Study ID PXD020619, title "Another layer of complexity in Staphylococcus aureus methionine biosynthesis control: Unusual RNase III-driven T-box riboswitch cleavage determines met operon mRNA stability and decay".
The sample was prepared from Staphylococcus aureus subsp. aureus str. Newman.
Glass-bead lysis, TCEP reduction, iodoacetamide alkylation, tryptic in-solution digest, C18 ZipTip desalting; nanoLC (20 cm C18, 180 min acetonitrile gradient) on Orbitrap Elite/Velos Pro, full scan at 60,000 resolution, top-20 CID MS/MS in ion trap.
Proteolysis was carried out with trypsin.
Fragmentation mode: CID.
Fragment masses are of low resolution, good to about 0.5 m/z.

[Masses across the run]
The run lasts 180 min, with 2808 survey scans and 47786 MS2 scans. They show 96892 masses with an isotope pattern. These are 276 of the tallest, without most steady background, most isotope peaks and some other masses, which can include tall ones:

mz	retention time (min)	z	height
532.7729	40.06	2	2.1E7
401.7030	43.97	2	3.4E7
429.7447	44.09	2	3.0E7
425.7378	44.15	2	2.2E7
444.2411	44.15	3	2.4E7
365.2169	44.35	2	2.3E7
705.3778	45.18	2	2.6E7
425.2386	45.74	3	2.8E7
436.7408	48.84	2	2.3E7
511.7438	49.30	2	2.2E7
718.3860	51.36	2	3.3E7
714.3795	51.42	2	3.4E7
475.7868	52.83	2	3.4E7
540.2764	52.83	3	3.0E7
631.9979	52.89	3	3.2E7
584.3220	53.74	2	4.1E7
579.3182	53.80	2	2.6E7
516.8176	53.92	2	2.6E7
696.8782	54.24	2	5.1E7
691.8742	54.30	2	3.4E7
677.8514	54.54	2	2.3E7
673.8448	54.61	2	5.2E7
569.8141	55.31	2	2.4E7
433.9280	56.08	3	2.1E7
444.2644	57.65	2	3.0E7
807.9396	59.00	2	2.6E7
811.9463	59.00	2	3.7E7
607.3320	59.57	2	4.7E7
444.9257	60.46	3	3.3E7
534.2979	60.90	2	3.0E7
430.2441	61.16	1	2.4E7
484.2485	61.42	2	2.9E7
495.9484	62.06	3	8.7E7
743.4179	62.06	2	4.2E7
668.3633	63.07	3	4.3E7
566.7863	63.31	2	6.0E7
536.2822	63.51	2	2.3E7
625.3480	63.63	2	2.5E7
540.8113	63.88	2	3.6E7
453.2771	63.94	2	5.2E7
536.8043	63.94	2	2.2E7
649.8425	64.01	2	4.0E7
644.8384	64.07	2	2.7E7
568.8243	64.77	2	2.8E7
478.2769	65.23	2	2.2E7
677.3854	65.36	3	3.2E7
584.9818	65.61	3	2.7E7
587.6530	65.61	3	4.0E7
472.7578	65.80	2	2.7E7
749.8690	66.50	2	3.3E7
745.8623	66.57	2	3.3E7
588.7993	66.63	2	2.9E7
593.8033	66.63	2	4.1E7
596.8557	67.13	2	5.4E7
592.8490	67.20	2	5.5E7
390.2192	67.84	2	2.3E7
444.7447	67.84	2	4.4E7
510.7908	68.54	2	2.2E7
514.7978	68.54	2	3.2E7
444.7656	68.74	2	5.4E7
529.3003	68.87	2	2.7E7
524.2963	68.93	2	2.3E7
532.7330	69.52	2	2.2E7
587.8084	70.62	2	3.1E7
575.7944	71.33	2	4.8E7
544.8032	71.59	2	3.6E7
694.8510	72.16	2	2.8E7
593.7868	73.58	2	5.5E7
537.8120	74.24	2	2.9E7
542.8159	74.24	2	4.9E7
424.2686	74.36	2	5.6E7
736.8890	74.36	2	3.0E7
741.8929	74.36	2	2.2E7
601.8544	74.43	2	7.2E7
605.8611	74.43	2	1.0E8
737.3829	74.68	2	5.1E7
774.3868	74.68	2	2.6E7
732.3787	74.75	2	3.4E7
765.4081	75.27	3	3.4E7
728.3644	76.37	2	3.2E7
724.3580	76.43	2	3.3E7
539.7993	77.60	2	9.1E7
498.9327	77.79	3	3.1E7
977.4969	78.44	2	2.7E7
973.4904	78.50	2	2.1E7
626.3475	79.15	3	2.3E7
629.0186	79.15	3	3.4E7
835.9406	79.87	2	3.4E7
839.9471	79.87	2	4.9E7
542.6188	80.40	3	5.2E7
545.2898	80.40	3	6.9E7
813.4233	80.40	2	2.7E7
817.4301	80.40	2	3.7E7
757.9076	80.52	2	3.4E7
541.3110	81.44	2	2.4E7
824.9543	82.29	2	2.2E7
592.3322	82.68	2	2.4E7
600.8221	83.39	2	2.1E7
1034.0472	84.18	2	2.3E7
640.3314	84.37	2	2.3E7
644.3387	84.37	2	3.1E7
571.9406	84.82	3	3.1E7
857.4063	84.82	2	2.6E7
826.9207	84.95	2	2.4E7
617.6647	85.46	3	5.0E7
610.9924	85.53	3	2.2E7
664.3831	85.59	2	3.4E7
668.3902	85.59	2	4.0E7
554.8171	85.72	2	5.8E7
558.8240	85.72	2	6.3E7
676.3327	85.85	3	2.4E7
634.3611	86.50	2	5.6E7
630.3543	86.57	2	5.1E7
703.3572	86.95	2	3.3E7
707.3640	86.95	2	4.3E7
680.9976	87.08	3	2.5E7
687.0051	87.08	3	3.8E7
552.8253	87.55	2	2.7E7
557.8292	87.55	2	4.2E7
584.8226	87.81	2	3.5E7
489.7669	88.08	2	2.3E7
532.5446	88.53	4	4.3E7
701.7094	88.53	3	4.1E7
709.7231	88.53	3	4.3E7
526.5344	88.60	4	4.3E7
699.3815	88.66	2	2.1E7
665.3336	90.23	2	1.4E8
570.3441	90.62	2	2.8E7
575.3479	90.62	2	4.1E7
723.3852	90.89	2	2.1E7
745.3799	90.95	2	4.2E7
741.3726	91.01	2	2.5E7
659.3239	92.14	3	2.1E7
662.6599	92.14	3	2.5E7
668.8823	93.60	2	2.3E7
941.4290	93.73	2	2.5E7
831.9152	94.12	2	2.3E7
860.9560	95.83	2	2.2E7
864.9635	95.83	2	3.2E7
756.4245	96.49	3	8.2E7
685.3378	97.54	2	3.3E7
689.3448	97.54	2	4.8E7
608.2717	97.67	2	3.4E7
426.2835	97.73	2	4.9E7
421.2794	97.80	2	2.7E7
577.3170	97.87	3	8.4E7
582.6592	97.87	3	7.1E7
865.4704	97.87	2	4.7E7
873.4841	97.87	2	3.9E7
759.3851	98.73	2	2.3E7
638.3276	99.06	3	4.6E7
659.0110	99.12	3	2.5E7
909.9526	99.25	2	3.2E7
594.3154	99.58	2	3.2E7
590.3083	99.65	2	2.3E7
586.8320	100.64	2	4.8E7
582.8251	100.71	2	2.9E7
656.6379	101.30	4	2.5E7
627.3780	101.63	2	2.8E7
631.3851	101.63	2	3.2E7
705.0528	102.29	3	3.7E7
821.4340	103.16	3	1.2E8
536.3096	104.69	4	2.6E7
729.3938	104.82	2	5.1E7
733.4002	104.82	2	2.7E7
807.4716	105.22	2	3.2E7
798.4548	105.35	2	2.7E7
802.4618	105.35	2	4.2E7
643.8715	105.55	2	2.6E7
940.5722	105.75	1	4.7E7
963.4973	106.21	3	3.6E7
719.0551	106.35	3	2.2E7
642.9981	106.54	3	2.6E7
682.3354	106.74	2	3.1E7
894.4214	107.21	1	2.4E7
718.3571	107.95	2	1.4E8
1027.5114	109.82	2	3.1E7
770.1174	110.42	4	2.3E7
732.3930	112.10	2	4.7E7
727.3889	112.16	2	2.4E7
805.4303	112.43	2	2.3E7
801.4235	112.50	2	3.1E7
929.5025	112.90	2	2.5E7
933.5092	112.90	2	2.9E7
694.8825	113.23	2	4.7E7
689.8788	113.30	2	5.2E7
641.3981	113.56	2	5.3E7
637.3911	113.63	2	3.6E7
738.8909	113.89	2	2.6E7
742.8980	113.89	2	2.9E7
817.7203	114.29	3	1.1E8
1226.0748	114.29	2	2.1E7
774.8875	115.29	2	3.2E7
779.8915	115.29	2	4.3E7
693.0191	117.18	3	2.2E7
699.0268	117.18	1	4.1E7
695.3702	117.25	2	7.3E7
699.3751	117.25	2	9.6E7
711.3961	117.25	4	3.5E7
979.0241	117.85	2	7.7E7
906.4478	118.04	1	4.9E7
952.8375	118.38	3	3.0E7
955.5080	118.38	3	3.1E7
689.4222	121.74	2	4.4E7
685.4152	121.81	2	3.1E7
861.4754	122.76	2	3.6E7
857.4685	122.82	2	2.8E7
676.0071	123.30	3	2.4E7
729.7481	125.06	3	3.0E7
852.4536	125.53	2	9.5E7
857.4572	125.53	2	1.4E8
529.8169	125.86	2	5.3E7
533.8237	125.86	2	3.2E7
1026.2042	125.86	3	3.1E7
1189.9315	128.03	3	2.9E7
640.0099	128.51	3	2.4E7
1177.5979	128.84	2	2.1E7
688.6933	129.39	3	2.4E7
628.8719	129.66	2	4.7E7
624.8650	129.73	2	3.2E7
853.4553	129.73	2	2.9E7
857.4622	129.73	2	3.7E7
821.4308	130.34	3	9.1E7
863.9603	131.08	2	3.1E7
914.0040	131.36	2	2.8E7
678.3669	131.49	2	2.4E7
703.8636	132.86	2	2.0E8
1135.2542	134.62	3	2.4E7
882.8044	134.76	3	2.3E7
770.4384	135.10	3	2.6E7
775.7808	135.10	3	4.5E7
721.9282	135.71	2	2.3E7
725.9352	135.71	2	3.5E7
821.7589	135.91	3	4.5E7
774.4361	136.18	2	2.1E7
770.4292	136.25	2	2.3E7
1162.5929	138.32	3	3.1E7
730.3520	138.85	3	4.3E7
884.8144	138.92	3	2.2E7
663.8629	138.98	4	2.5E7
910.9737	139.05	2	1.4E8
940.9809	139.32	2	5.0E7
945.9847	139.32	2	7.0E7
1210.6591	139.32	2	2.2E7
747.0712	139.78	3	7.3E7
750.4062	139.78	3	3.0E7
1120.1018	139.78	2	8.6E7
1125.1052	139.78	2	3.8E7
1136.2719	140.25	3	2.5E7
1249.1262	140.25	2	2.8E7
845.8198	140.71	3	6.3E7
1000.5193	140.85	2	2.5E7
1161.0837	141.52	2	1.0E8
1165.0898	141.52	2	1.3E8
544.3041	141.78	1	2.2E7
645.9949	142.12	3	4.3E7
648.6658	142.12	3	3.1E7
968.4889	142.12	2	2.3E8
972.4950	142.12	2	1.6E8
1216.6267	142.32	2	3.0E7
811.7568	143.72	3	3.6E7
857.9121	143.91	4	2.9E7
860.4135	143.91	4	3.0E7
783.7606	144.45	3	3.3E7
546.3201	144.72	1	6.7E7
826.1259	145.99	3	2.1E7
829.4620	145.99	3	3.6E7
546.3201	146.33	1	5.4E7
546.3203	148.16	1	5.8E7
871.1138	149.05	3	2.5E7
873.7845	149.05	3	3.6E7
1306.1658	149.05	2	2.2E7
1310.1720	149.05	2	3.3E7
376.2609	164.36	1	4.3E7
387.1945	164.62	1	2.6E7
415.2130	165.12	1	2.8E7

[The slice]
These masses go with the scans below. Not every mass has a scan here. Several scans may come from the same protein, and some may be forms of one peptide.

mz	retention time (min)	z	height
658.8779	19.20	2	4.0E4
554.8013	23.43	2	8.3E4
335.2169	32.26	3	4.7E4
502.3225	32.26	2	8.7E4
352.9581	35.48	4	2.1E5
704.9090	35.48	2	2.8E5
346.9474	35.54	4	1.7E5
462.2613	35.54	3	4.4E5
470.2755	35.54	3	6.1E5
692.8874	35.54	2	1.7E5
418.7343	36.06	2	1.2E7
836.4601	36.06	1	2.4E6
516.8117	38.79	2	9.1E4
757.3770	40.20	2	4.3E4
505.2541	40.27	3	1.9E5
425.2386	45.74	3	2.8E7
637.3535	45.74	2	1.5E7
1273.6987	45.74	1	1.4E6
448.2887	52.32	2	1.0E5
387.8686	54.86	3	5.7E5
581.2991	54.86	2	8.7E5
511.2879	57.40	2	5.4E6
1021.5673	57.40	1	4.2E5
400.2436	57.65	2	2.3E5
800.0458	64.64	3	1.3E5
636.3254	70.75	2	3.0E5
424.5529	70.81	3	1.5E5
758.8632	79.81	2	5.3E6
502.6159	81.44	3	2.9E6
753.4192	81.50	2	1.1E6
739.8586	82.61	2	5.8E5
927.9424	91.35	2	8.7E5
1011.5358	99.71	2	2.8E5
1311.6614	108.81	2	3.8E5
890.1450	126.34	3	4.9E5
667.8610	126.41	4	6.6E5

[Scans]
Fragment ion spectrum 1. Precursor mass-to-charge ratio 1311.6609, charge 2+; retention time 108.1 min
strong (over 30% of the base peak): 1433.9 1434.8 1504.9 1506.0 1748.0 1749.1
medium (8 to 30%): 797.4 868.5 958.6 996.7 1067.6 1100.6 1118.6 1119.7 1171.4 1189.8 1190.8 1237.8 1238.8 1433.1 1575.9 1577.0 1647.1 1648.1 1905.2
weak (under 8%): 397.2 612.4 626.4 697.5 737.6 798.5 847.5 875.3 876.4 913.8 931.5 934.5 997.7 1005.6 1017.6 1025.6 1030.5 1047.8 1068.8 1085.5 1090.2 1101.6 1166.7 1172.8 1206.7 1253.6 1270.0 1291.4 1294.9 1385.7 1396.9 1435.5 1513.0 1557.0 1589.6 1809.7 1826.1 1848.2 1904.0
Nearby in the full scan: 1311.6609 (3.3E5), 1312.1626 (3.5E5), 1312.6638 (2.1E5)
Fragment assignments: 612.4 -> y6, 797.4 -> y9 +GGA, 868.5 -> y10 +A, 996.7 -> y12 +GA, 1067.6 -> y13 +A, 1166.7 -> y14 +V, 1237.8 -> y15 +A, 1433.9 -> y17 +PV, 1504.9 -> y18 +A, 1575.9 -> y19 +A, 1647.1 -> y20 +A, 1748.0 -> y21 +T, 1904.0 -> y23 +GV, 1047.8 -> b10, 1118.6 -> b11 +A, 1189.8 -> b12 +A, 1385.7 -> b14 +PV, 1826.1 -> b20, 958.6 -> b9-H2O, 1100.6 -> b11-H2O, 847.5 -> a8, 798.5 -> y9 M+1, 997.7 -> y12 M+1, 1068.8 -> y13 M+1, 1119.7 -> b11 M+1, 1190.8 -> b12 M+1, 1238.8 -> y15 M+1, 1434.8 -> y17 M+1, 1506.0 -> y18 M+1, 1577.0 -> y19 M+1, 1648.1 -> y20 M+1, 1749.1 -> y21 M+1
Peptide: AIEEEFGVTAAAPVAVAGAAGGADAAAEK[+8.0142]
How sure: near certain
Protein: Large ribosomal subunit protein bL12 (rplL, A6QEJ2)

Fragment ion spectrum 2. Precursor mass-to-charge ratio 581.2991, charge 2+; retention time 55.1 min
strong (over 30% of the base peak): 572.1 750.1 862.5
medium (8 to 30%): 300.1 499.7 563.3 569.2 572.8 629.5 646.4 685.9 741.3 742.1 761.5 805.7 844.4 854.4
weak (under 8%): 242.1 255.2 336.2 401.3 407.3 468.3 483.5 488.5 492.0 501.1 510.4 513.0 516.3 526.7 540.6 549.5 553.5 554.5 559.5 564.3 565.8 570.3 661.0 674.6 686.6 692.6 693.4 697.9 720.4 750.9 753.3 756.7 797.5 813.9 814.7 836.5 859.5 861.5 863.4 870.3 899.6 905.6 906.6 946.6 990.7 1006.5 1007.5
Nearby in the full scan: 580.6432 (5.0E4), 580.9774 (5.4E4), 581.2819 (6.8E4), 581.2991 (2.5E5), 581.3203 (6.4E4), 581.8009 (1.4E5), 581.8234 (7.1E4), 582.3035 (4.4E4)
Fragment assignments: 646.4 -> y5, 761.5 -> y6 +D, 862.5 -> y7 +T, 499.7 -> y8^2+ +K[+8.0142], 300.1 -> b2 +YK[+8.0142], 401.3 -> b3 +T, 516.3 -> b4 +D, 1007.5 -> b8, 844.4 -> y7-H2O, 569.2 -> b5-H2O, 572.1 -> prec-H2O^2+, 863.4 -> y7 M+1
Peptide: YK[+8.0142]TDASFWK[+8.0142]
How sure: near certain
Protein: Thioredoxin (ACR79_12645, W8UWE2)

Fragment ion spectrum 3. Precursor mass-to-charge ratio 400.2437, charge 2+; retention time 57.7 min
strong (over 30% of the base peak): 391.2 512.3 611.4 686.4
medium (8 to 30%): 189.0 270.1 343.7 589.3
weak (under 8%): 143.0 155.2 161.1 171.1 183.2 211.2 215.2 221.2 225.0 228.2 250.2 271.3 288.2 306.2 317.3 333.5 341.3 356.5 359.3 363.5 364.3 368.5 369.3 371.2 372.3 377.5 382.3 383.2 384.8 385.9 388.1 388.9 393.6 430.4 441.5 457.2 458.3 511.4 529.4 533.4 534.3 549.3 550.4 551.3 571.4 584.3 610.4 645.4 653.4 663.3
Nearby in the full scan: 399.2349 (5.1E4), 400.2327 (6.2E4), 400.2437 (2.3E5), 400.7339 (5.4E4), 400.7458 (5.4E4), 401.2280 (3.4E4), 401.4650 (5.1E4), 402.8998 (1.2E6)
Fragment assignments: 512.3 -> y4, 611.4 -> y5 +V, 306.2 -> y5^2+, 189.0 -> b2 +ST, 270.1 -> b3-H2O, 161.1 -> a2, 391.2 -> prec-H2O^2+
Peptide: STVPLFK[+8.0142]
How sure: very likely
Protein: DNA topoisomerase 4 subunit A (parC, Q93KF4)

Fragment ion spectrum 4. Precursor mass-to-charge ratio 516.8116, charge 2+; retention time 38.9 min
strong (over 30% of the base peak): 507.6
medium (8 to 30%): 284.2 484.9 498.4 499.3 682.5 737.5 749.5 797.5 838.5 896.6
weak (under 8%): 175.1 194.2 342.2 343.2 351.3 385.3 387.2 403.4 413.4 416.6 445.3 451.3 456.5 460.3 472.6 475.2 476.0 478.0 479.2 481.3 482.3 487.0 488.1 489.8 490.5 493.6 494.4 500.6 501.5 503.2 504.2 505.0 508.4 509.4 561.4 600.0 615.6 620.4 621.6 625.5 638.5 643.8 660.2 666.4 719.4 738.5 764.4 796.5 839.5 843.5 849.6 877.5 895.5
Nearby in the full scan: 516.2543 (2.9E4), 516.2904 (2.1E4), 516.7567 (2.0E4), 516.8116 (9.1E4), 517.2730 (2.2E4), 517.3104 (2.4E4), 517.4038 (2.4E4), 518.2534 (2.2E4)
Fragment assignments: 284.2 -> y2 +VR[+10.0083], 413.4 -> y3 +E, 625.5 -> y5 +IV, 682.5 -> y6 +G, 797.5 -> y7 +D, 896.6 -> y8 +V, 351.3 -> b3 +K[+8.0142]VD, 620.4 -> b6 +GIV, 749.5 -> b7 +E, 507.6 -> prec-H2O^2+
Peptide: K[+8.0142]VDGIVEVR[+10.0083]
How sure: near certain
Protein: DNA topoisomerase 4 subunit A (parC, Q93KF4)

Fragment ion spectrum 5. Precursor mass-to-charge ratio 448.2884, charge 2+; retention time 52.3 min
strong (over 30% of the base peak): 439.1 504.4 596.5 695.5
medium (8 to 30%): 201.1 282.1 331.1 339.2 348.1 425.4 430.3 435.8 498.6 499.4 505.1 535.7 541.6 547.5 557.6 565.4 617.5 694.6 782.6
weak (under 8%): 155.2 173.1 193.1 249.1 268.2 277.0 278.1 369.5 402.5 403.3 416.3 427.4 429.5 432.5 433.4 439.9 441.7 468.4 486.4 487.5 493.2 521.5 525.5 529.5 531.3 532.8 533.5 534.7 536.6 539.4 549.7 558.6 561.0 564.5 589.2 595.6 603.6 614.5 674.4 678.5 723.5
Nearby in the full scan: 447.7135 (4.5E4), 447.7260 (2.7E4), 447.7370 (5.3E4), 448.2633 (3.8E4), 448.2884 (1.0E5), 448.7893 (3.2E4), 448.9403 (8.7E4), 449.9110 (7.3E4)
Fragment assignments: 155.2 -> y1 +K[+8.0142], 468.4 -> y4 +TIV, 539.4 -> y5 +A, 596.5 -> y6 +G, 695.5 -> y7 +V, 782.6 -> y8 +S, 201.1 -> b2 +LS, 529.5 -> b6, 521.5 -> y5-H2O, 678.5 -> y7-NH3, 282.1 -> b3-H2O, 339.2 -> b4-H2O, 723.5 -> b8-H2O, 173.1 -> a2, 439.1 -> prec-H2O^2+
Peptide: LSVGATIVK[+8.0142]
How sure: near certain
Protein: ComE operon protein 2 (comEB, A0A0H3K8F5)

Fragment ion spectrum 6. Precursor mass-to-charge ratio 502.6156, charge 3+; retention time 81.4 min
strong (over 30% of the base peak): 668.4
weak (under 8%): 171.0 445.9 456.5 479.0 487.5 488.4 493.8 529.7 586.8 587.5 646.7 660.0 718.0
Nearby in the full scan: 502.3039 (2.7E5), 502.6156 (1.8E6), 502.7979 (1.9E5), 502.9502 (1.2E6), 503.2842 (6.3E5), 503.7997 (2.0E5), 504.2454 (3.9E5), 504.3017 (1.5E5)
Fragment assignments: 586.8 -> y10^2+, 668.4 -> y11^2+ +Y, 445.9 -> y11^3+
Peptide: AVYNSILNKLENK
How sure: very likely
Protein: Thioredoxin (ACR79_12645, W8UWE2)

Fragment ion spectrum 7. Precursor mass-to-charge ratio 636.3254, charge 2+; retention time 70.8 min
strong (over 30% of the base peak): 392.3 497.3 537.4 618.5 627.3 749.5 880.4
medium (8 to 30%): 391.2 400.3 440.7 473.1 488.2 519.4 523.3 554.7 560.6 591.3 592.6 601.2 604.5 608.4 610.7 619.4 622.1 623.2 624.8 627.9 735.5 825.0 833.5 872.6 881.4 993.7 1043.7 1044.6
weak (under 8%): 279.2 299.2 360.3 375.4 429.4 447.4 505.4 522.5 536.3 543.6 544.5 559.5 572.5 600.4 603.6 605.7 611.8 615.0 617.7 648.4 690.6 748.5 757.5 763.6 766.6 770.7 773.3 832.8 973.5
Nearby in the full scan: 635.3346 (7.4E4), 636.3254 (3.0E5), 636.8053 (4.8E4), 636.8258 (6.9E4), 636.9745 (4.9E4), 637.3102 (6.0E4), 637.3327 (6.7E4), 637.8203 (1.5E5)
Fragment assignments: 299.2 -> y2 +NR[+10.0083], 400.3 -> y3 +T, 537.4 -> y4 +H, 749.5 -> y6 +LV, 880.4 -> y7 +M, 993.7 -> y8 +L, 497.3 -> y8^2+, 279.2 -> b2 +YD, 392.3 -> b3 +L, 523.3 -> b4 +M, 735.5 -> b6 +LV, 872.6 -> b7 +H, 973.5 -> b8 +T, 519.4 -> y4-H2O, 505.4 -> b4-H2O, 608.4 -> a5, 627.3 -> prec-H2O^2+, 881.4 -> y7 M+1
Peptide: YDLMLVHTNR[+10.0083]
How sure: near certain
Protein: Uncharacterized protein (NWMN_0798, A0A0H3KFA8)

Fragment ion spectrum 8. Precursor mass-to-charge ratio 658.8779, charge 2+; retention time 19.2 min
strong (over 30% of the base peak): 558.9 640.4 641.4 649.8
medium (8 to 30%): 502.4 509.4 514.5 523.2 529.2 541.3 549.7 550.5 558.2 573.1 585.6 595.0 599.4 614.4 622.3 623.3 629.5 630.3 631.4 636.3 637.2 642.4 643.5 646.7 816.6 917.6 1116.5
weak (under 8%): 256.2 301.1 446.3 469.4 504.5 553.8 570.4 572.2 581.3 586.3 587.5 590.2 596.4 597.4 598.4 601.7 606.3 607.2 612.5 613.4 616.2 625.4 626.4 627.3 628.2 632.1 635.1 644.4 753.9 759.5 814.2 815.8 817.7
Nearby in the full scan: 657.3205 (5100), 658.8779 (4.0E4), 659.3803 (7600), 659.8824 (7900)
Fragment assignments: 256.2 -> y2 +TK[+8.0142], 509.4 -> y5 +PGV, 759.5 -> y7 +NK[+8.0142], 816.6 -> y8 +G, 917.6 -> y9 +T, 523.2 -> y10^2+ +Q, 1116.5 -> y11 +A, 558.9 -> y11^2+, 558.2 -> b6, 541.3 -> b6-NH3, 649.8 -> prec-H2O^2+, 817.7 -> y8 M+1
Peptide: SIAQTGNK[+8.0142]PGVTK[+8.0142]
How sure: near certain
Protein: Ribosome biogenesis GTPase A (NWMN_1153, A0A0H3KCE7)

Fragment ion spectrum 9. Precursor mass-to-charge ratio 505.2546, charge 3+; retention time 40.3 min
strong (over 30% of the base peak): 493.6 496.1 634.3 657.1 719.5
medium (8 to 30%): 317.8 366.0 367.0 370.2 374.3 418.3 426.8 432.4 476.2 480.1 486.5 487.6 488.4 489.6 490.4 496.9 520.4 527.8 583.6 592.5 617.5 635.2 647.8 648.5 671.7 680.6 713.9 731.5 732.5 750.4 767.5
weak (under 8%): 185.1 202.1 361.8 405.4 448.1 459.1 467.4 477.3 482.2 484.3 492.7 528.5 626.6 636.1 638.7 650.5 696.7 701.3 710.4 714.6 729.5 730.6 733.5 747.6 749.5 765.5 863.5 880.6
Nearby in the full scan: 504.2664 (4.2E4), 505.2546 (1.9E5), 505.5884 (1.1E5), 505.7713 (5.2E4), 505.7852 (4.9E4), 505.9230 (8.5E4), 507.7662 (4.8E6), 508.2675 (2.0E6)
Fragment assignments: 405.4 -> y3 +IHK[+8.0142], 520.4 -> y4 +D, 634.3 -> y5 +N, 317.8 -> y5^2+, 747.6 -> y6 +I, 374.3 -> y6^2+, 527.8 -> y9^2+ +HGL, 592.5 -> y10^2+ +E, 657.1 -> y11^2+ +E, 713.9 -> y12^2+ +N, 202.1 -> b2 +SN, 767.5 -> b7, 880.6 -> b8 +I, 680.6 -> b12^2+, 185.1 -> b2-NH3, 635.2 -> y5 M+1
Peptide: SNEEHGLINDIHK[+8.0142]
How sure: near certain
Protein: DNA topoisomerase 4 subunit A (parC, Q93KF4)

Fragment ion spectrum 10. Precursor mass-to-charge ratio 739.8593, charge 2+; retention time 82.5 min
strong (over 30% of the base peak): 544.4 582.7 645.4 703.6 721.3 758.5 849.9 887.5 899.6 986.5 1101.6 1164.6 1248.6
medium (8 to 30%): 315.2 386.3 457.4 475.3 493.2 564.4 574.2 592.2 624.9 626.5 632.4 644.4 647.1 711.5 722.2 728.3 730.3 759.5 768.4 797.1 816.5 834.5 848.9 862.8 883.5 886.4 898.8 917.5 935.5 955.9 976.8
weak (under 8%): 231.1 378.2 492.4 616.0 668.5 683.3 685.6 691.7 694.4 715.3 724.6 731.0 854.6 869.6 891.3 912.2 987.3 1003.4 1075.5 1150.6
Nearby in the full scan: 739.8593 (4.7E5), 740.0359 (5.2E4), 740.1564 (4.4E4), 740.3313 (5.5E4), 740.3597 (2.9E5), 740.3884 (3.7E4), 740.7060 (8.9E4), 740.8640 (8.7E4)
Fragment assignments: 386.3 -> y4, 457.4 -> y5 +A, 544.4 -> y6 +S, 645.4 -> y7 +T, 758.5 -> y8 +L, 887.5 -> y9 +E, 986.5 -> y10 +V, 1101.6 -> y11 +D, 1248.6 -> y12 +F, 624.9 -> y12^2+, 231.1 -> b2 +TE, 378.2 -> b3 +F, 493.2 -> b4 +D, 592.2 -> b5 +V, 721.3 -> b6 +E, 834.5 -> b7 +L, 935.5 -> b8 +T, 1150.6 -> b11 +SAG, 869.6 -> y9-H2O, 616.0 -> y12-H2O^2+, 475.3 -> b4-H2O, 574.2 -> b5-H2O, 816.5 -> b7-H2O, 917.5 -> b8-H2O, 1075.5 -> b10-H2O, 731.0 -> prec-H2O^2+, 759.5 -> y8 M+1
Peptide: TEFDVELTSAGSSK[+8.0142]
How sure: near certain
Protein: Large ribosomal subunit protein bL12 (rplL, A6QEJ2)

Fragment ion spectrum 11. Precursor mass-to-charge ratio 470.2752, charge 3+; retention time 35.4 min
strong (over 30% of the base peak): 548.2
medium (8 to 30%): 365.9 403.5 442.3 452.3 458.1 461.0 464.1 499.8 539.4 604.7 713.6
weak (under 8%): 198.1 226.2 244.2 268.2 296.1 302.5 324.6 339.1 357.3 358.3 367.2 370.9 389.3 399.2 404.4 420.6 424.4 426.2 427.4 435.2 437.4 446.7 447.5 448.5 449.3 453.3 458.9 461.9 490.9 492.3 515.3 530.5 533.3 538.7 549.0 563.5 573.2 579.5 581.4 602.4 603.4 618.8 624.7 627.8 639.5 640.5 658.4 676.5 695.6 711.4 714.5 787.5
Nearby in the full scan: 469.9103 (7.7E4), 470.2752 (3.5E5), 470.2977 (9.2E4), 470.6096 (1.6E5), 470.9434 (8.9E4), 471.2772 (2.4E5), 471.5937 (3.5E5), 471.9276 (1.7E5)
Fragment assignments: 268.2 -> y2 +LK[+8.0142], 533.3 -> y4 +EK[+8.0142], 367.2 -> y6^2+ +EA, 499.8 -> y8^2+ +K[+8.0142]E, 548.2 -> y9^2+ +P, 365.9 -> y9^3+, 604.7 -> y10^2+ +L, 676.5 -> b6, 403.5 -> b7^2+ +E, 627.8 -> b11^2+, 515.3 -> y4-H2O, 539.4 -> y9-H2O^2+, 296.1 -> b3-H2O
Peptide: EALPK[+8.0142]EEAEK[+8.0142]LK[+8.0142]
How sure: near certain
Protein: Large ribosomal subunit protein bL12 (rplL, A6QEJ2)

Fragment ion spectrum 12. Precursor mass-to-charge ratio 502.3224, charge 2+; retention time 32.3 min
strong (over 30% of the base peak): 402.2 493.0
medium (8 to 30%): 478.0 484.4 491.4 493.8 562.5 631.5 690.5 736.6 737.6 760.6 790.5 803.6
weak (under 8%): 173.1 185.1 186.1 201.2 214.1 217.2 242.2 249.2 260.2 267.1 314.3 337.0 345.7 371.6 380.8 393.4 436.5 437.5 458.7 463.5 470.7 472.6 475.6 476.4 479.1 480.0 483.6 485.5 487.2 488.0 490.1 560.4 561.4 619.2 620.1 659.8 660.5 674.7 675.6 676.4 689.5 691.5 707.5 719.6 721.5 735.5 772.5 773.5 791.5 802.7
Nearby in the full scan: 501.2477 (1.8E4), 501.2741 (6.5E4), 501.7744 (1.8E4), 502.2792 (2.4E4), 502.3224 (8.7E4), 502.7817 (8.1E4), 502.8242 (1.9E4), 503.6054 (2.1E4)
Fragment assignments: 185.1 -> y1 +R[+10.0083], 491.4 -> y4 +GIK[+8.0142], 562.5 -> y5 +A, 690.5 -> y6 +Q, 803.6 -> y7 +I, 402.2 -> y7^2+, 201.2 -> b2 +SI, 314.3 -> b3 +I, 802.7 -> b8-NH3, 173.1 -> a2, 493.0 -> prec-H2O^2+, 691.5 -> y6 M+1
Peptide: SIIQAGIK[+8.0142]R[+10.0083]
How sure: near certain
Protein: ComE operon protein 2 (comEB, A0A0H3K8F5)

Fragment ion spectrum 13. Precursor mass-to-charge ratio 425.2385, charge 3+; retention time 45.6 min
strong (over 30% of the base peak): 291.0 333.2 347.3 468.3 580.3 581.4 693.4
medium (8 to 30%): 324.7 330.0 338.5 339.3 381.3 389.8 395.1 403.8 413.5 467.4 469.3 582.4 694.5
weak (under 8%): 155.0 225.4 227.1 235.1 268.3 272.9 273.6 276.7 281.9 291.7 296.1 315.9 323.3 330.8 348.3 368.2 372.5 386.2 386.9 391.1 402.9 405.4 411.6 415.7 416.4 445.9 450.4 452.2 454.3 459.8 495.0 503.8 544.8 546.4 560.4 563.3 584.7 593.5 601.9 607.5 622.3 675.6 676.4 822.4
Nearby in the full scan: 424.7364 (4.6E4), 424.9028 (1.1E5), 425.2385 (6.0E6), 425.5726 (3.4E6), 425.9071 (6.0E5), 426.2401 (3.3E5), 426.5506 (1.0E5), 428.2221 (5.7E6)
Fragment assignments: 155.0 -> y1 +K[+8.0142], 268.3 -> y2 +I, 339.3 -> y3 +A, 468.3 -> y4 +E, 581.4 -> y5 +I, 544.8 -> y9^2+, 601.9 -> y10^2+ +N, 452.2 -> b4, 580.3 -> b5 +Q, 291.0 -> b5^2+, 693.4 -> b6 +I, 347.3 -> b6^2+, 403.8 -> b7^2+ +I, 503.8 -> b9^2+ +EA, 560.4 -> b10^2+ +I, 450.4 -> y4-H2O, 467.4 -> y8-H2O^2+, 469.3 -> y4 M+1, 582.4 -> y5 M+1
Peptide: ANHEQIIEAIK[+8.0142]
How sure: near certain
Protein: Large ribosomal subunit protein bL12 (rplL, A6QEJ2)

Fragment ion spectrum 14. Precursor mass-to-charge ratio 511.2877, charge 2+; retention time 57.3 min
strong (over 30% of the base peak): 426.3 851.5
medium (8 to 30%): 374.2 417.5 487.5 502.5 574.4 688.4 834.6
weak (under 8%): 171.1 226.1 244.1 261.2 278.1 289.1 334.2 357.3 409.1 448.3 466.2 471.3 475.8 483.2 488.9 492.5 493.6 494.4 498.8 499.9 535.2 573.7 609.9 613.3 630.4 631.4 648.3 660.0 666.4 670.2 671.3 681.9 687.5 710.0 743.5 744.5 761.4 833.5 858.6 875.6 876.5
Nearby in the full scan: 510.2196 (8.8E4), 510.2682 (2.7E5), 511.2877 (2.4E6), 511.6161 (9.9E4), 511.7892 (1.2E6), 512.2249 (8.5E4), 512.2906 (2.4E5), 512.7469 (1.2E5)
Fragment assignments: 261.2 -> y2 +NK, 374.2 -> y3 +L, 487.5 -> y4 +I, 574.4 -> y5 +S, 688.4 -> y6 +N, 851.5 -> y7 +Y, 426.3 -> y7^2+, 475.8 -> y8^2+ +V, 171.1 -> b2 +AV, 334.2 -> b3 +Y, 448.3 -> b4 +N, 535.2 -> b5 +S, 648.3 -> b6 +I, 761.4 -> b7 +L, 875.6 -> b8 +N, 833.5 -> y7-H2O, 834.6 -> y7-NH3, 417.5 -> y7-H2O^2+, 630.4 -> b6-H2O, 744.5 -> b7-NH3, 858.6 -> b8-NH3, 502.5 -> prec-H2O^2+, 876.5 -> b8 M+1
Peptide: AVYNSILNK
How sure: near certain
Protein: Thioredoxin (ACR79_12645, W8UWE2)

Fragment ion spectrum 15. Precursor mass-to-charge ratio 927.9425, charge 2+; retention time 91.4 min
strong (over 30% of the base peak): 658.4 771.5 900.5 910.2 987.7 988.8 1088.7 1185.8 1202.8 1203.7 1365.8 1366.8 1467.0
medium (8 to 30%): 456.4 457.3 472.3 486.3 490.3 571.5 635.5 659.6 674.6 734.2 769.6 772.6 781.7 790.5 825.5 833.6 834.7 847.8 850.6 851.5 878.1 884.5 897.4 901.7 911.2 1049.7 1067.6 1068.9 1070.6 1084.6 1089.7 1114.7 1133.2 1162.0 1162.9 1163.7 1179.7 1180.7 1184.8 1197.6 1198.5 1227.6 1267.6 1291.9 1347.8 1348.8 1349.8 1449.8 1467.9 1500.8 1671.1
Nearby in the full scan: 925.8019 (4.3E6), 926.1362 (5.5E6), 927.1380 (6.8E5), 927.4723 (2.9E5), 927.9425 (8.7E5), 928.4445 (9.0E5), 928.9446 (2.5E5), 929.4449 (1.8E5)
Fragment assignments: 456.4 -> y4, 571.5 -> y5 +D, 658.4 -> y6 +S, 771.5 -> y7 +L, 900.5 -> y8 +E, 987.7 -> y9 +S, 1088.7 -> y10 +T, 1202.8 -> y11 +N, 1365.8 -> y12 +Y, 1467.0 -> y13 +T, 734.2 -> y13^2+, 790.5 -> y14^2+ +L, 490.3 -> b5, 1084.6 -> b10, 1197.6 -> b11 +L, 1500.8 -> b14 +SDT, 1671.1 -> b16 +GL, 1070.6 -> y10-H2O, 1347.8 -> y12-H2O, 1348.8 -> y12-NH3, 1449.8 -> y13-NH3, 472.3 -> b5-H2O, 635.5 -> b6-H2O, 850.6 -> b8-H2O, 851.5 -> b8-NH3, 1067.6 -> b10-NH3, 1179.7 -> b11-H2O, 1180.7 -> b11-NH3, 1267.6 -> b12-NH3, 659.6 -> y6 M+1, 772.6 -> y7 M+1, 988.8 -> y9 M+1, 1089.7 -> y10 M+1, 1198.5 -> b11 M+1, 1203.7 -> y11 M+1, 1349.8 -> y12-NH3 M+1, 1366.8 -> y12 M+1, 1467.9 -> y13 M+1
Peptide: GMSLTYNTSELSDTGLR[+10.0083]
How sure: near certain
Protein: DNA topoisomerase 4 subunit A (parC, Q93KF4)

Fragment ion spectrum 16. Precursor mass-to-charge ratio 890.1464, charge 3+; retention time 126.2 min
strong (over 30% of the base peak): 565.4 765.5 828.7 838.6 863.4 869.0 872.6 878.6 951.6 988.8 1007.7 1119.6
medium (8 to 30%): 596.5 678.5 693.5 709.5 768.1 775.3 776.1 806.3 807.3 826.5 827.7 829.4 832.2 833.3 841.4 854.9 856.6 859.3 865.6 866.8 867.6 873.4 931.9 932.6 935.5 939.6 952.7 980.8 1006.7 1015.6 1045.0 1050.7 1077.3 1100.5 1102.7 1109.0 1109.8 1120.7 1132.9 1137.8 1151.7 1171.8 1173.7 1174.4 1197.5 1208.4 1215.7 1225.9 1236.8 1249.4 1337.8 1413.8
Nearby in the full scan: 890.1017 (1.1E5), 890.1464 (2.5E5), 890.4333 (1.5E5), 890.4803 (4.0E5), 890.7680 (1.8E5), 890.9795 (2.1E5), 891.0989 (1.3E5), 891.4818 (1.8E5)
Fragment assignments: 596.5 -> y5, 709.5 -> y6 +L, 838.6 -> y7 +E, 951.6 -> y8 +L, 1050.7 -> y9 +V, 1137.8 -> y10 +S, 1413.8 -> y12 +EM[+15.9949], 832.2 -> y14^2+ +IK[+8.0142], 867.6 -> y15^2+ +A, 988.8 -> y17^2+ +IE, 1173.7 -> y20^2+ +EQI, 828.7 -> y21^3+ +H, 935.5 -> b8, 1006.7 -> b9 +A, 1119.6 -> b10 +I, 980.8 -> b17^2+, 1151.7 -> b20^2+ +LND, 1208.4 -> b21^2+ +L, 952.7 -> y8 M+1
Peptide: ANHEQIIEAIK[+8.0142]EM[+15.9949]SVLELNDLVK[+8.0142]
How sure: near certain
Protein: Large ribosomal subunit protein bL12 (rplL, A6QEJ2)

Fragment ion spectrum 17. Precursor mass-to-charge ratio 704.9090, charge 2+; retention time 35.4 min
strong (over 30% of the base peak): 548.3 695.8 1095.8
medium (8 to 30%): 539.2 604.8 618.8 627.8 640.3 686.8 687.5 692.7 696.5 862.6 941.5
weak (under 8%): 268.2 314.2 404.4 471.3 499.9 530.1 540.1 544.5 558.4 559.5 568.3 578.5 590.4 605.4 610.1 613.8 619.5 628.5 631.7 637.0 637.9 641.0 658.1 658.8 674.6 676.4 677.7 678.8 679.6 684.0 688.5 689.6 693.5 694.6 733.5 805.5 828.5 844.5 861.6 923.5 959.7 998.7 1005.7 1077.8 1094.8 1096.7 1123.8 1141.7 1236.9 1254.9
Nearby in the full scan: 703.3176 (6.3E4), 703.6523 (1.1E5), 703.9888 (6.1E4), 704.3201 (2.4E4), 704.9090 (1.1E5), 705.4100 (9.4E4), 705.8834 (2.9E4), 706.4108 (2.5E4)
The same neutral mass as scan 11, at another charge and at about the same time. Recurring here: scan 11's b6, b11^2+, y2, y8^2+ and y9^2+.
Fragment assignments: 268.2 -> y2 +LK[+8.0142], 404.4 -> y3 +K[+8.0142], 733.5 -> y6 +EAE, 862.6 -> y7 +E, 998.7 -> y8 +K[+8.0142], 499.9 -> y8^2+, 1095.8 -> y9 +P, 548.3 -> y9^2+, 640.3 -> y11^2+ +AL, 314.2 -> b3 +EAL, 676.4 -> b6 +PK[+8.0142]E, 805.5 -> b7 +E, 1005.7 -> b9 +AE, 1141.7 -> b10 +K[+8.0142], 1254.9 -> b11 +L, 627.8 -> b11^2+, 844.5 -> y7-H2O, 1123.8 -> b10-H2O, 1236.9 -> b11-H2O, 695.8 -> prec-H2O^2+, 1096.7 -> y9 M+1
Peptide: EALPK[+8.0142]EEAEK[+8.0142]LK[+8.0142]
How sure: near certain
Protein: Large ribosomal subunit protein bL12 (rplL, A6QEJ2)

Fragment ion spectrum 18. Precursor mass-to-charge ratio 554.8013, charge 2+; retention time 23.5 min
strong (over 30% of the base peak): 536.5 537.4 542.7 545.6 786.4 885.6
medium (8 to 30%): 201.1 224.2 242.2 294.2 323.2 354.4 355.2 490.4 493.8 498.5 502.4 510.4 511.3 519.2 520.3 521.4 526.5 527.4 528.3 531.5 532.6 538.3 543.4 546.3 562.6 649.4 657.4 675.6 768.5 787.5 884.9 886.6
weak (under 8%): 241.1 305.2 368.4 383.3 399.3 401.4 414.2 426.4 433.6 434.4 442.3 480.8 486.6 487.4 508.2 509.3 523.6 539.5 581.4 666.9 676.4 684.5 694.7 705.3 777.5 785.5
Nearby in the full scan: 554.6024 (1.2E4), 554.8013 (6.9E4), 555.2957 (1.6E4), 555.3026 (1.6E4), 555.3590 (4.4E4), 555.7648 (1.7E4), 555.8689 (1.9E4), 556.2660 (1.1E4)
Fragment assignments: 399.3 -> y3 +TLR[+10.0083], 528.3 -> y4 +E, 657.4 -> y5 +E, 786.4 -> y6 +E, 885.6 -> y7 +V, 224.2 -> b2 +SK[+8.0142], 323.2 -> b3 +V, 581.4 -> b5 +EE, 768.5 -> y6-H2O, 305.2 -> b3-H2O, 511.3 -> y4-NH3 or y8^2+, 545.6 -> prec-H2O^2+, 787.5 -> y6 M+1, 886.6 -> y7 M+1
Peptide: SK[+8.0142]VEEETLR[+10.0083]
How sure: near certain
Protein: DNA topoisomerase 4 subunit A (parC, Q93KF4)

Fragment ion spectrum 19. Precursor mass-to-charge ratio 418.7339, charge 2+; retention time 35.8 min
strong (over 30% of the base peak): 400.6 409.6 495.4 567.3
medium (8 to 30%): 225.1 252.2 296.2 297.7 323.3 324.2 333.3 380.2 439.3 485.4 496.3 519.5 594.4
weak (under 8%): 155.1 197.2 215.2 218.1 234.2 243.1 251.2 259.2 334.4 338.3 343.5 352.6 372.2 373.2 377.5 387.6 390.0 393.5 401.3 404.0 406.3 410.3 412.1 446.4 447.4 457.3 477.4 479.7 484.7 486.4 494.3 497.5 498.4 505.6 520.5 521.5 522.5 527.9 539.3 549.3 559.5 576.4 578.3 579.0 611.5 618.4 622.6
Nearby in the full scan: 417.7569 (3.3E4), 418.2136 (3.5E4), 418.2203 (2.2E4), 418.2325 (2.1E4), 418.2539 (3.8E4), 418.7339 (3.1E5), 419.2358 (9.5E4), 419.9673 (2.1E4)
Fragment assignments: 155.1 -> y1 +K[+8.0142], 252.2 -> y2 +P, 323.3 -> y3 +A, 380.2 -> y4 +G, 495.4 -> y5 +D, 594.4 -> y6 +V, 297.7 -> y6^2+, 243.1 -> b2 +EL, 457.3 -> b4 +VD, 234.2 -> y2-H2O, 477.4 -> y5-H2O, 576.4 -> y6-H2O, 225.1 -> b2-H2O, 324.2 -> b3-H2O, 439.3 -> b4-H2O, 567.3 -> b6-H2O, 215.2 -> a2, 409.6 -> prec-H2O^2+
Peptide: ELVDGAPK[+8.0142]
How sure: near certain
Protein: Large ribosomal subunit protein bL12 (rplL, A6QEJ2)

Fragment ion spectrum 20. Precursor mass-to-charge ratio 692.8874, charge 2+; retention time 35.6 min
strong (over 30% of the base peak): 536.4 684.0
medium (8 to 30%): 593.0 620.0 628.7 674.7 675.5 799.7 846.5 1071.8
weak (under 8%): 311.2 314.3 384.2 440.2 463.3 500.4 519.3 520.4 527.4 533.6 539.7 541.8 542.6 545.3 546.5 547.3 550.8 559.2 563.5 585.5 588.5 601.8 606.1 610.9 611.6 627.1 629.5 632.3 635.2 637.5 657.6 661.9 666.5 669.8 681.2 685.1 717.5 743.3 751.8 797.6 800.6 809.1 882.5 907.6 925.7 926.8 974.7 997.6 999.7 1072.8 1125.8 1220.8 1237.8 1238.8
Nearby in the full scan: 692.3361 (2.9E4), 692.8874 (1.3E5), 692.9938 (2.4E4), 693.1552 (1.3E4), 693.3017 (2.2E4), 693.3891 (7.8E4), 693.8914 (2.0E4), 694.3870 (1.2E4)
Relative to scan 17, this peptide measures about 24.04 Da lighter. Recurring here: that scan's b3. Shifted by that mass, divided by the ion's charge: that scan's y8 to 974.7, y9 to 1071.8, y9^2+ to 536.4, y11^2+ to 628.7.
Fragment assignments: 588.5 -> y5, 717.5 -> y6 +E, 846.5 -> y7 +E, 974.7 -> y8 +K, 1071.8 -> y9 +P, 536.4 -> y9^2+, 593.0 -> y10^2+ +L, 628.7 -> y11^2+ +A, 314.3 -> b3 +EAL, 797.6 -> b7, 997.6 -> b9 +AE, 1125.8 -> b10 +K, 500.4 -> y4-NH3, 1237.8 -> y11-H2O, 1220.8 -> b11-H2O, 684.0 -> prec-H2O^2+, 1072.8 -> y9 M+1
Peptide: EALPKEEAEKLK
How sure: near certain
Protein: Large ribosomal subunit protein bL12 (rplL, A6QEJ2)

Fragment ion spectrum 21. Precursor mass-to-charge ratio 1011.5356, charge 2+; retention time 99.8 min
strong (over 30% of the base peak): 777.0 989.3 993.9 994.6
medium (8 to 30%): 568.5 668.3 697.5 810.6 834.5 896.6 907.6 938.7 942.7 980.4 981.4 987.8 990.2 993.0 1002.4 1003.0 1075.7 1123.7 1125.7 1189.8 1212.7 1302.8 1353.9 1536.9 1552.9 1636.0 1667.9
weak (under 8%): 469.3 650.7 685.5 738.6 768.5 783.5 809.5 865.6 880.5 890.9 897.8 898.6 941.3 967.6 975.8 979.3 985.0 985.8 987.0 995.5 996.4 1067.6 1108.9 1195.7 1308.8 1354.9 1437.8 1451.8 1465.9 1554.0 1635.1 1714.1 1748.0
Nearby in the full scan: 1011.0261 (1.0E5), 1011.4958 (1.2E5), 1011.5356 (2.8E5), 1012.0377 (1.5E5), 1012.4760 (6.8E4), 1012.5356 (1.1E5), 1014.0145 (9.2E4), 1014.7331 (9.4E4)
Fragment assignments: 469.3 -> y4, 568.5 -> y5 +V, 697.5 -> y6 +E, 810.6 -> y7 +I, 938.7 -> y8 +Q, 1075.7 -> y9 +H, 1189.8 -> y10 +N, 1302.8 -> y11 +L, 1465.9 -> y12 +Y, 1552.9 -> y13 +S, 777.0 -> y13^2+, 1667.9 -> y14 +D, 834.5 -> y14^2+, 1212.7 -> b10, 1067.6 -> b9-NH3, 1195.7 -> b10-NH3, 1308.8 -> b11-NH3, 1437.8 -> b12-NH3, 1536.9 -> b13-NH3, 1635.1 -> b14-H2O, 1636.0 -> b14-NH3, 1002.4 -> prec-H2O^2+
Peptide: QIIDSYLNHQIEVVANR[+10.0083]
How sure: near certain
Protein: DNA topoisomerase 4 subunit A (parC, Q93KF4)

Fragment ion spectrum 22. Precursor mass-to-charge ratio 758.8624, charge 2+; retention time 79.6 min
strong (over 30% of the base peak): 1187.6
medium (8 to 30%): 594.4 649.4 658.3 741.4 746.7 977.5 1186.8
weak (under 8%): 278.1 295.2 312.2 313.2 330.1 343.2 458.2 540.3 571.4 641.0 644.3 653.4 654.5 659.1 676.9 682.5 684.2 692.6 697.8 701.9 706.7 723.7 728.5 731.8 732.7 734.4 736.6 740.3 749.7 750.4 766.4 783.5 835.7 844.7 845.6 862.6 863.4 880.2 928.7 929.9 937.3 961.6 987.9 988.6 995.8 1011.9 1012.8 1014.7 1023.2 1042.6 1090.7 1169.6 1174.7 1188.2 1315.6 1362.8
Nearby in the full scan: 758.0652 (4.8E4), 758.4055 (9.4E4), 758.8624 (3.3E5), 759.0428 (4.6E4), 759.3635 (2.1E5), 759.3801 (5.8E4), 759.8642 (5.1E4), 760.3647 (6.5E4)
Fragment assignments: 343.2 -> y3 +GMK[+8.0142], 458.2 -> y4 +D, 571.4 -> y5 +I, 734.4 -> y6 +Y, 863.4 -> y7 +E, 977.5 -> y8 +N, 1090.7 -> y9 +L, 1187.6 -> y10 +P, 594.4 -> y10^2+, 658.3 -> y11^2+ +Q, 701.9 -> y12^2+ +S, 330.1 -> b3 +NSQ, 649.4 -> y11-H2O^2+, 312.2 -> b3-H2O
Peptide: NSQPLNEYIDGMK[+8.0142]
How sure: near certain
Protein: Thioredoxin (ACR79_12645, W8UWE2)

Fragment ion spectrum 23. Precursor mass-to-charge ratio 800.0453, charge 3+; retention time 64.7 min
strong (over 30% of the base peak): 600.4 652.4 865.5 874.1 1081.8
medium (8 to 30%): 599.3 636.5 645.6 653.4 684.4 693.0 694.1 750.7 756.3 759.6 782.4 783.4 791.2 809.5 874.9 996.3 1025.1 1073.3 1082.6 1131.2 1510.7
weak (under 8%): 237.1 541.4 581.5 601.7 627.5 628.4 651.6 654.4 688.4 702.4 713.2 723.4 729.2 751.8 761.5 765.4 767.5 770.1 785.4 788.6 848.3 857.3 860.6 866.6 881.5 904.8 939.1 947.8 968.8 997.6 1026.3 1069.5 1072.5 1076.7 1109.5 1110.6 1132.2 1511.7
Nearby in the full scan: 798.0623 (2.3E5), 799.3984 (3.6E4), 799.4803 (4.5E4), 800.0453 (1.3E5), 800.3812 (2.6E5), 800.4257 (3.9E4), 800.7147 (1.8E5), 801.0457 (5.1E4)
Fragment assignments: 652.4 -> y6, 767.5 -> y7 +D, 881.5 -> y8 +N, 996.3 -> y9 +D, 1109.5 -> y10 +I, 627.5 -> y12^2+ +GS, 684.4 -> y13^2+ +N, 770.1 -> y15^2+ +GN, 1025.1 -> y19^2+, 1081.8 -> y20^2+ +L, 1131.2 -> y21^2+ +V, 237.1 -> b2 +HV, 723.4 -> b6, 860.6 -> b7 +H, 645.6 -> b12^2+, 759.6 -> b14^2+ +ID, 874.1 -> b16^2+ +ND, 1072.5 -> y20-H2O^2+, 636.5 -> b12-H2O^2+, 693.0 -> b13-H2O^2+, 750.7 -> b14-H2O^2+ or b14-NH3^2+, 653.4 -> y6 M+1
Peptide: HVLIEMHGNNGSIDNDPPAAMR[+10.0083]
How sure: near certain
Protein: DNA topoisomerase 4 subunit A (parC, Q93KF4)

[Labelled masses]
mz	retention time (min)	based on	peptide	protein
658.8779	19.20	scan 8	SIAQTGNK[+8.0142]PGVTK[+8.0142]	Ribosome biogenesis GTPase A (A0A0H3KCE7)
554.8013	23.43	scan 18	SK[+8.0142]VEEETLR[+10.0083]	parC
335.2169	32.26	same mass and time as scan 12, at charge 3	SIIQAGIK[+8.0142]R[+10.0083]	comEB
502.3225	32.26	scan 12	SIIQAGIK[+8.0142]R[+10.0083]	comEB
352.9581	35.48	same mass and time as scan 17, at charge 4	EALPK[+8.0142]EEAEK[+8.0142]LK[+8.0142]	rplL
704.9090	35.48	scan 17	EALPK[+8.0142]EEAEK[+8.0142]LK[+8.0142]	rplL
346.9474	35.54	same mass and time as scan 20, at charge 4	EALPKEEAEKLK	rplL
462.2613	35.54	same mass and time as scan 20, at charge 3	EALPKEEAEKLK	rplL
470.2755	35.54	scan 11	EALPK[+8.0142]EEAEK[+8.0142]LK[+8.0142]	rplL
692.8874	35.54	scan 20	EALPKEEAEKLK	rplL
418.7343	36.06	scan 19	ELVDGAPK[+8.0142]	rplL
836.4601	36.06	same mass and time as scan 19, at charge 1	ELVDGAPK[+8.0142]	rplL
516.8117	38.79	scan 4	K[+8.0142]VDGIVEVR[+10.0083]	parC
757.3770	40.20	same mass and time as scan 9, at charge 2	SNEEHGLINDIHK[+8.0142]	parC
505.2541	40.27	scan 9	SNEEHGLINDIHK[+8.0142]	parC
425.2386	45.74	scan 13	ANHEQIIEAIK[+8.0142]	rplL
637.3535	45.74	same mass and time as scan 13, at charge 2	ANHEQIIEAIK[+8.0142]	rplL
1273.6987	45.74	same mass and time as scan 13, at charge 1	ANHEQIIEAIK[+8.0142]	rplL
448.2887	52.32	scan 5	LSVGATIVK[+8.0142]	comEB
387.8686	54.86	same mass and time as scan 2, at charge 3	YK[+8.0142]TDASFWK[+8.0142]	Thioredoxin (W8UWE2)
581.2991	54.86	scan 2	YK[+8.0142]TDASFWK[+8.0142]	Thioredoxin (W8UWE2)
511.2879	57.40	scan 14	AVYNSILNK	Thioredoxin (W8UWE2)
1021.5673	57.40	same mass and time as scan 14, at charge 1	AVYNSILNK	Thioredoxin (W8UWE2)
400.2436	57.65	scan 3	STVPLFK[+8.0142]	parC
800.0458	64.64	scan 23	HVLIEMHGNNGSIDNDPPAAMR[+10.0083]	parC
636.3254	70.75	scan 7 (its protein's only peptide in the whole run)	YDLMLVHTNR[+10.0083]	Uncharacterized protein (A0A0H3KFA8) (rests on one peptide)
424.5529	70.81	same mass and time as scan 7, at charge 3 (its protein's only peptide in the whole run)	YDLMLVHTNR[+10.0083]	Uncharacterized protein (A0A0H3KFA8) (rests on one peptide)
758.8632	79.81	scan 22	NSQPLNEYIDGMK[+8.0142]	Thioredoxin (W8UWE2)
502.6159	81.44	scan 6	AVYNSILNKLENK	Thioredoxin (W8UWE2)
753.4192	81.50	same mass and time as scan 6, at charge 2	AVYNSILNKLENK	Thioredoxin (W8UWE2)
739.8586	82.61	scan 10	TEFDVELTSAGSSK[+8.0142]	rplL
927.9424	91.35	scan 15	GMSLTYNTSELSDTGLR[+10.0083]	parC
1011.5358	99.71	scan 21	QIIDSYLNHQIEVVANR[+10.0083]	parC
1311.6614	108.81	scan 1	AIEEEFGVTAAAPVAVAGAAGGADAAAEK[+8.0142]	rplL
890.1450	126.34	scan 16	ANHEQIIEAIK[+8.0142]EM[+15.9949]SVLELNDLVK[+8.0142]	rplL
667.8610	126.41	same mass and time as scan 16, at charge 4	ANHEQIIEAIK[+8.0142]EM[+15.9949]SVLELNDLVK[+8.0142]	rplL

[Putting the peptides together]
- Scans 1, 10, 11, 13, 16, 17, 19 and 20: 6 peptides of Large ribosomal subunit protein bL12 (rplL, A6QEJ2). These scans cover residues 2-67, 87-94 and 98-109 of its 122 residues.
- Scans 2, 6, 14 and 22: 4 peptides of Thioredoxin (ACR79_12645, W8UWE2). These scans cover residues 10-22 and 166-187 of its 187 residues.
- Scans 3, 4, 9, 15, 18, 21 and 23: 7 peptides of DNA topoisomerase 4 subunit A (parC, Q93KF4). These scans cover residues 97-118, 241-249, 281-289, 345-361, 617-623, 661-677 and 763-775 of its 800 residues.
- Scans 5 and 12: 2 peptides of ComE operon protein 2 (comEB, A0A0H3K8F5). These scans cover residues 26-34 and 104-112 of its 153 residues.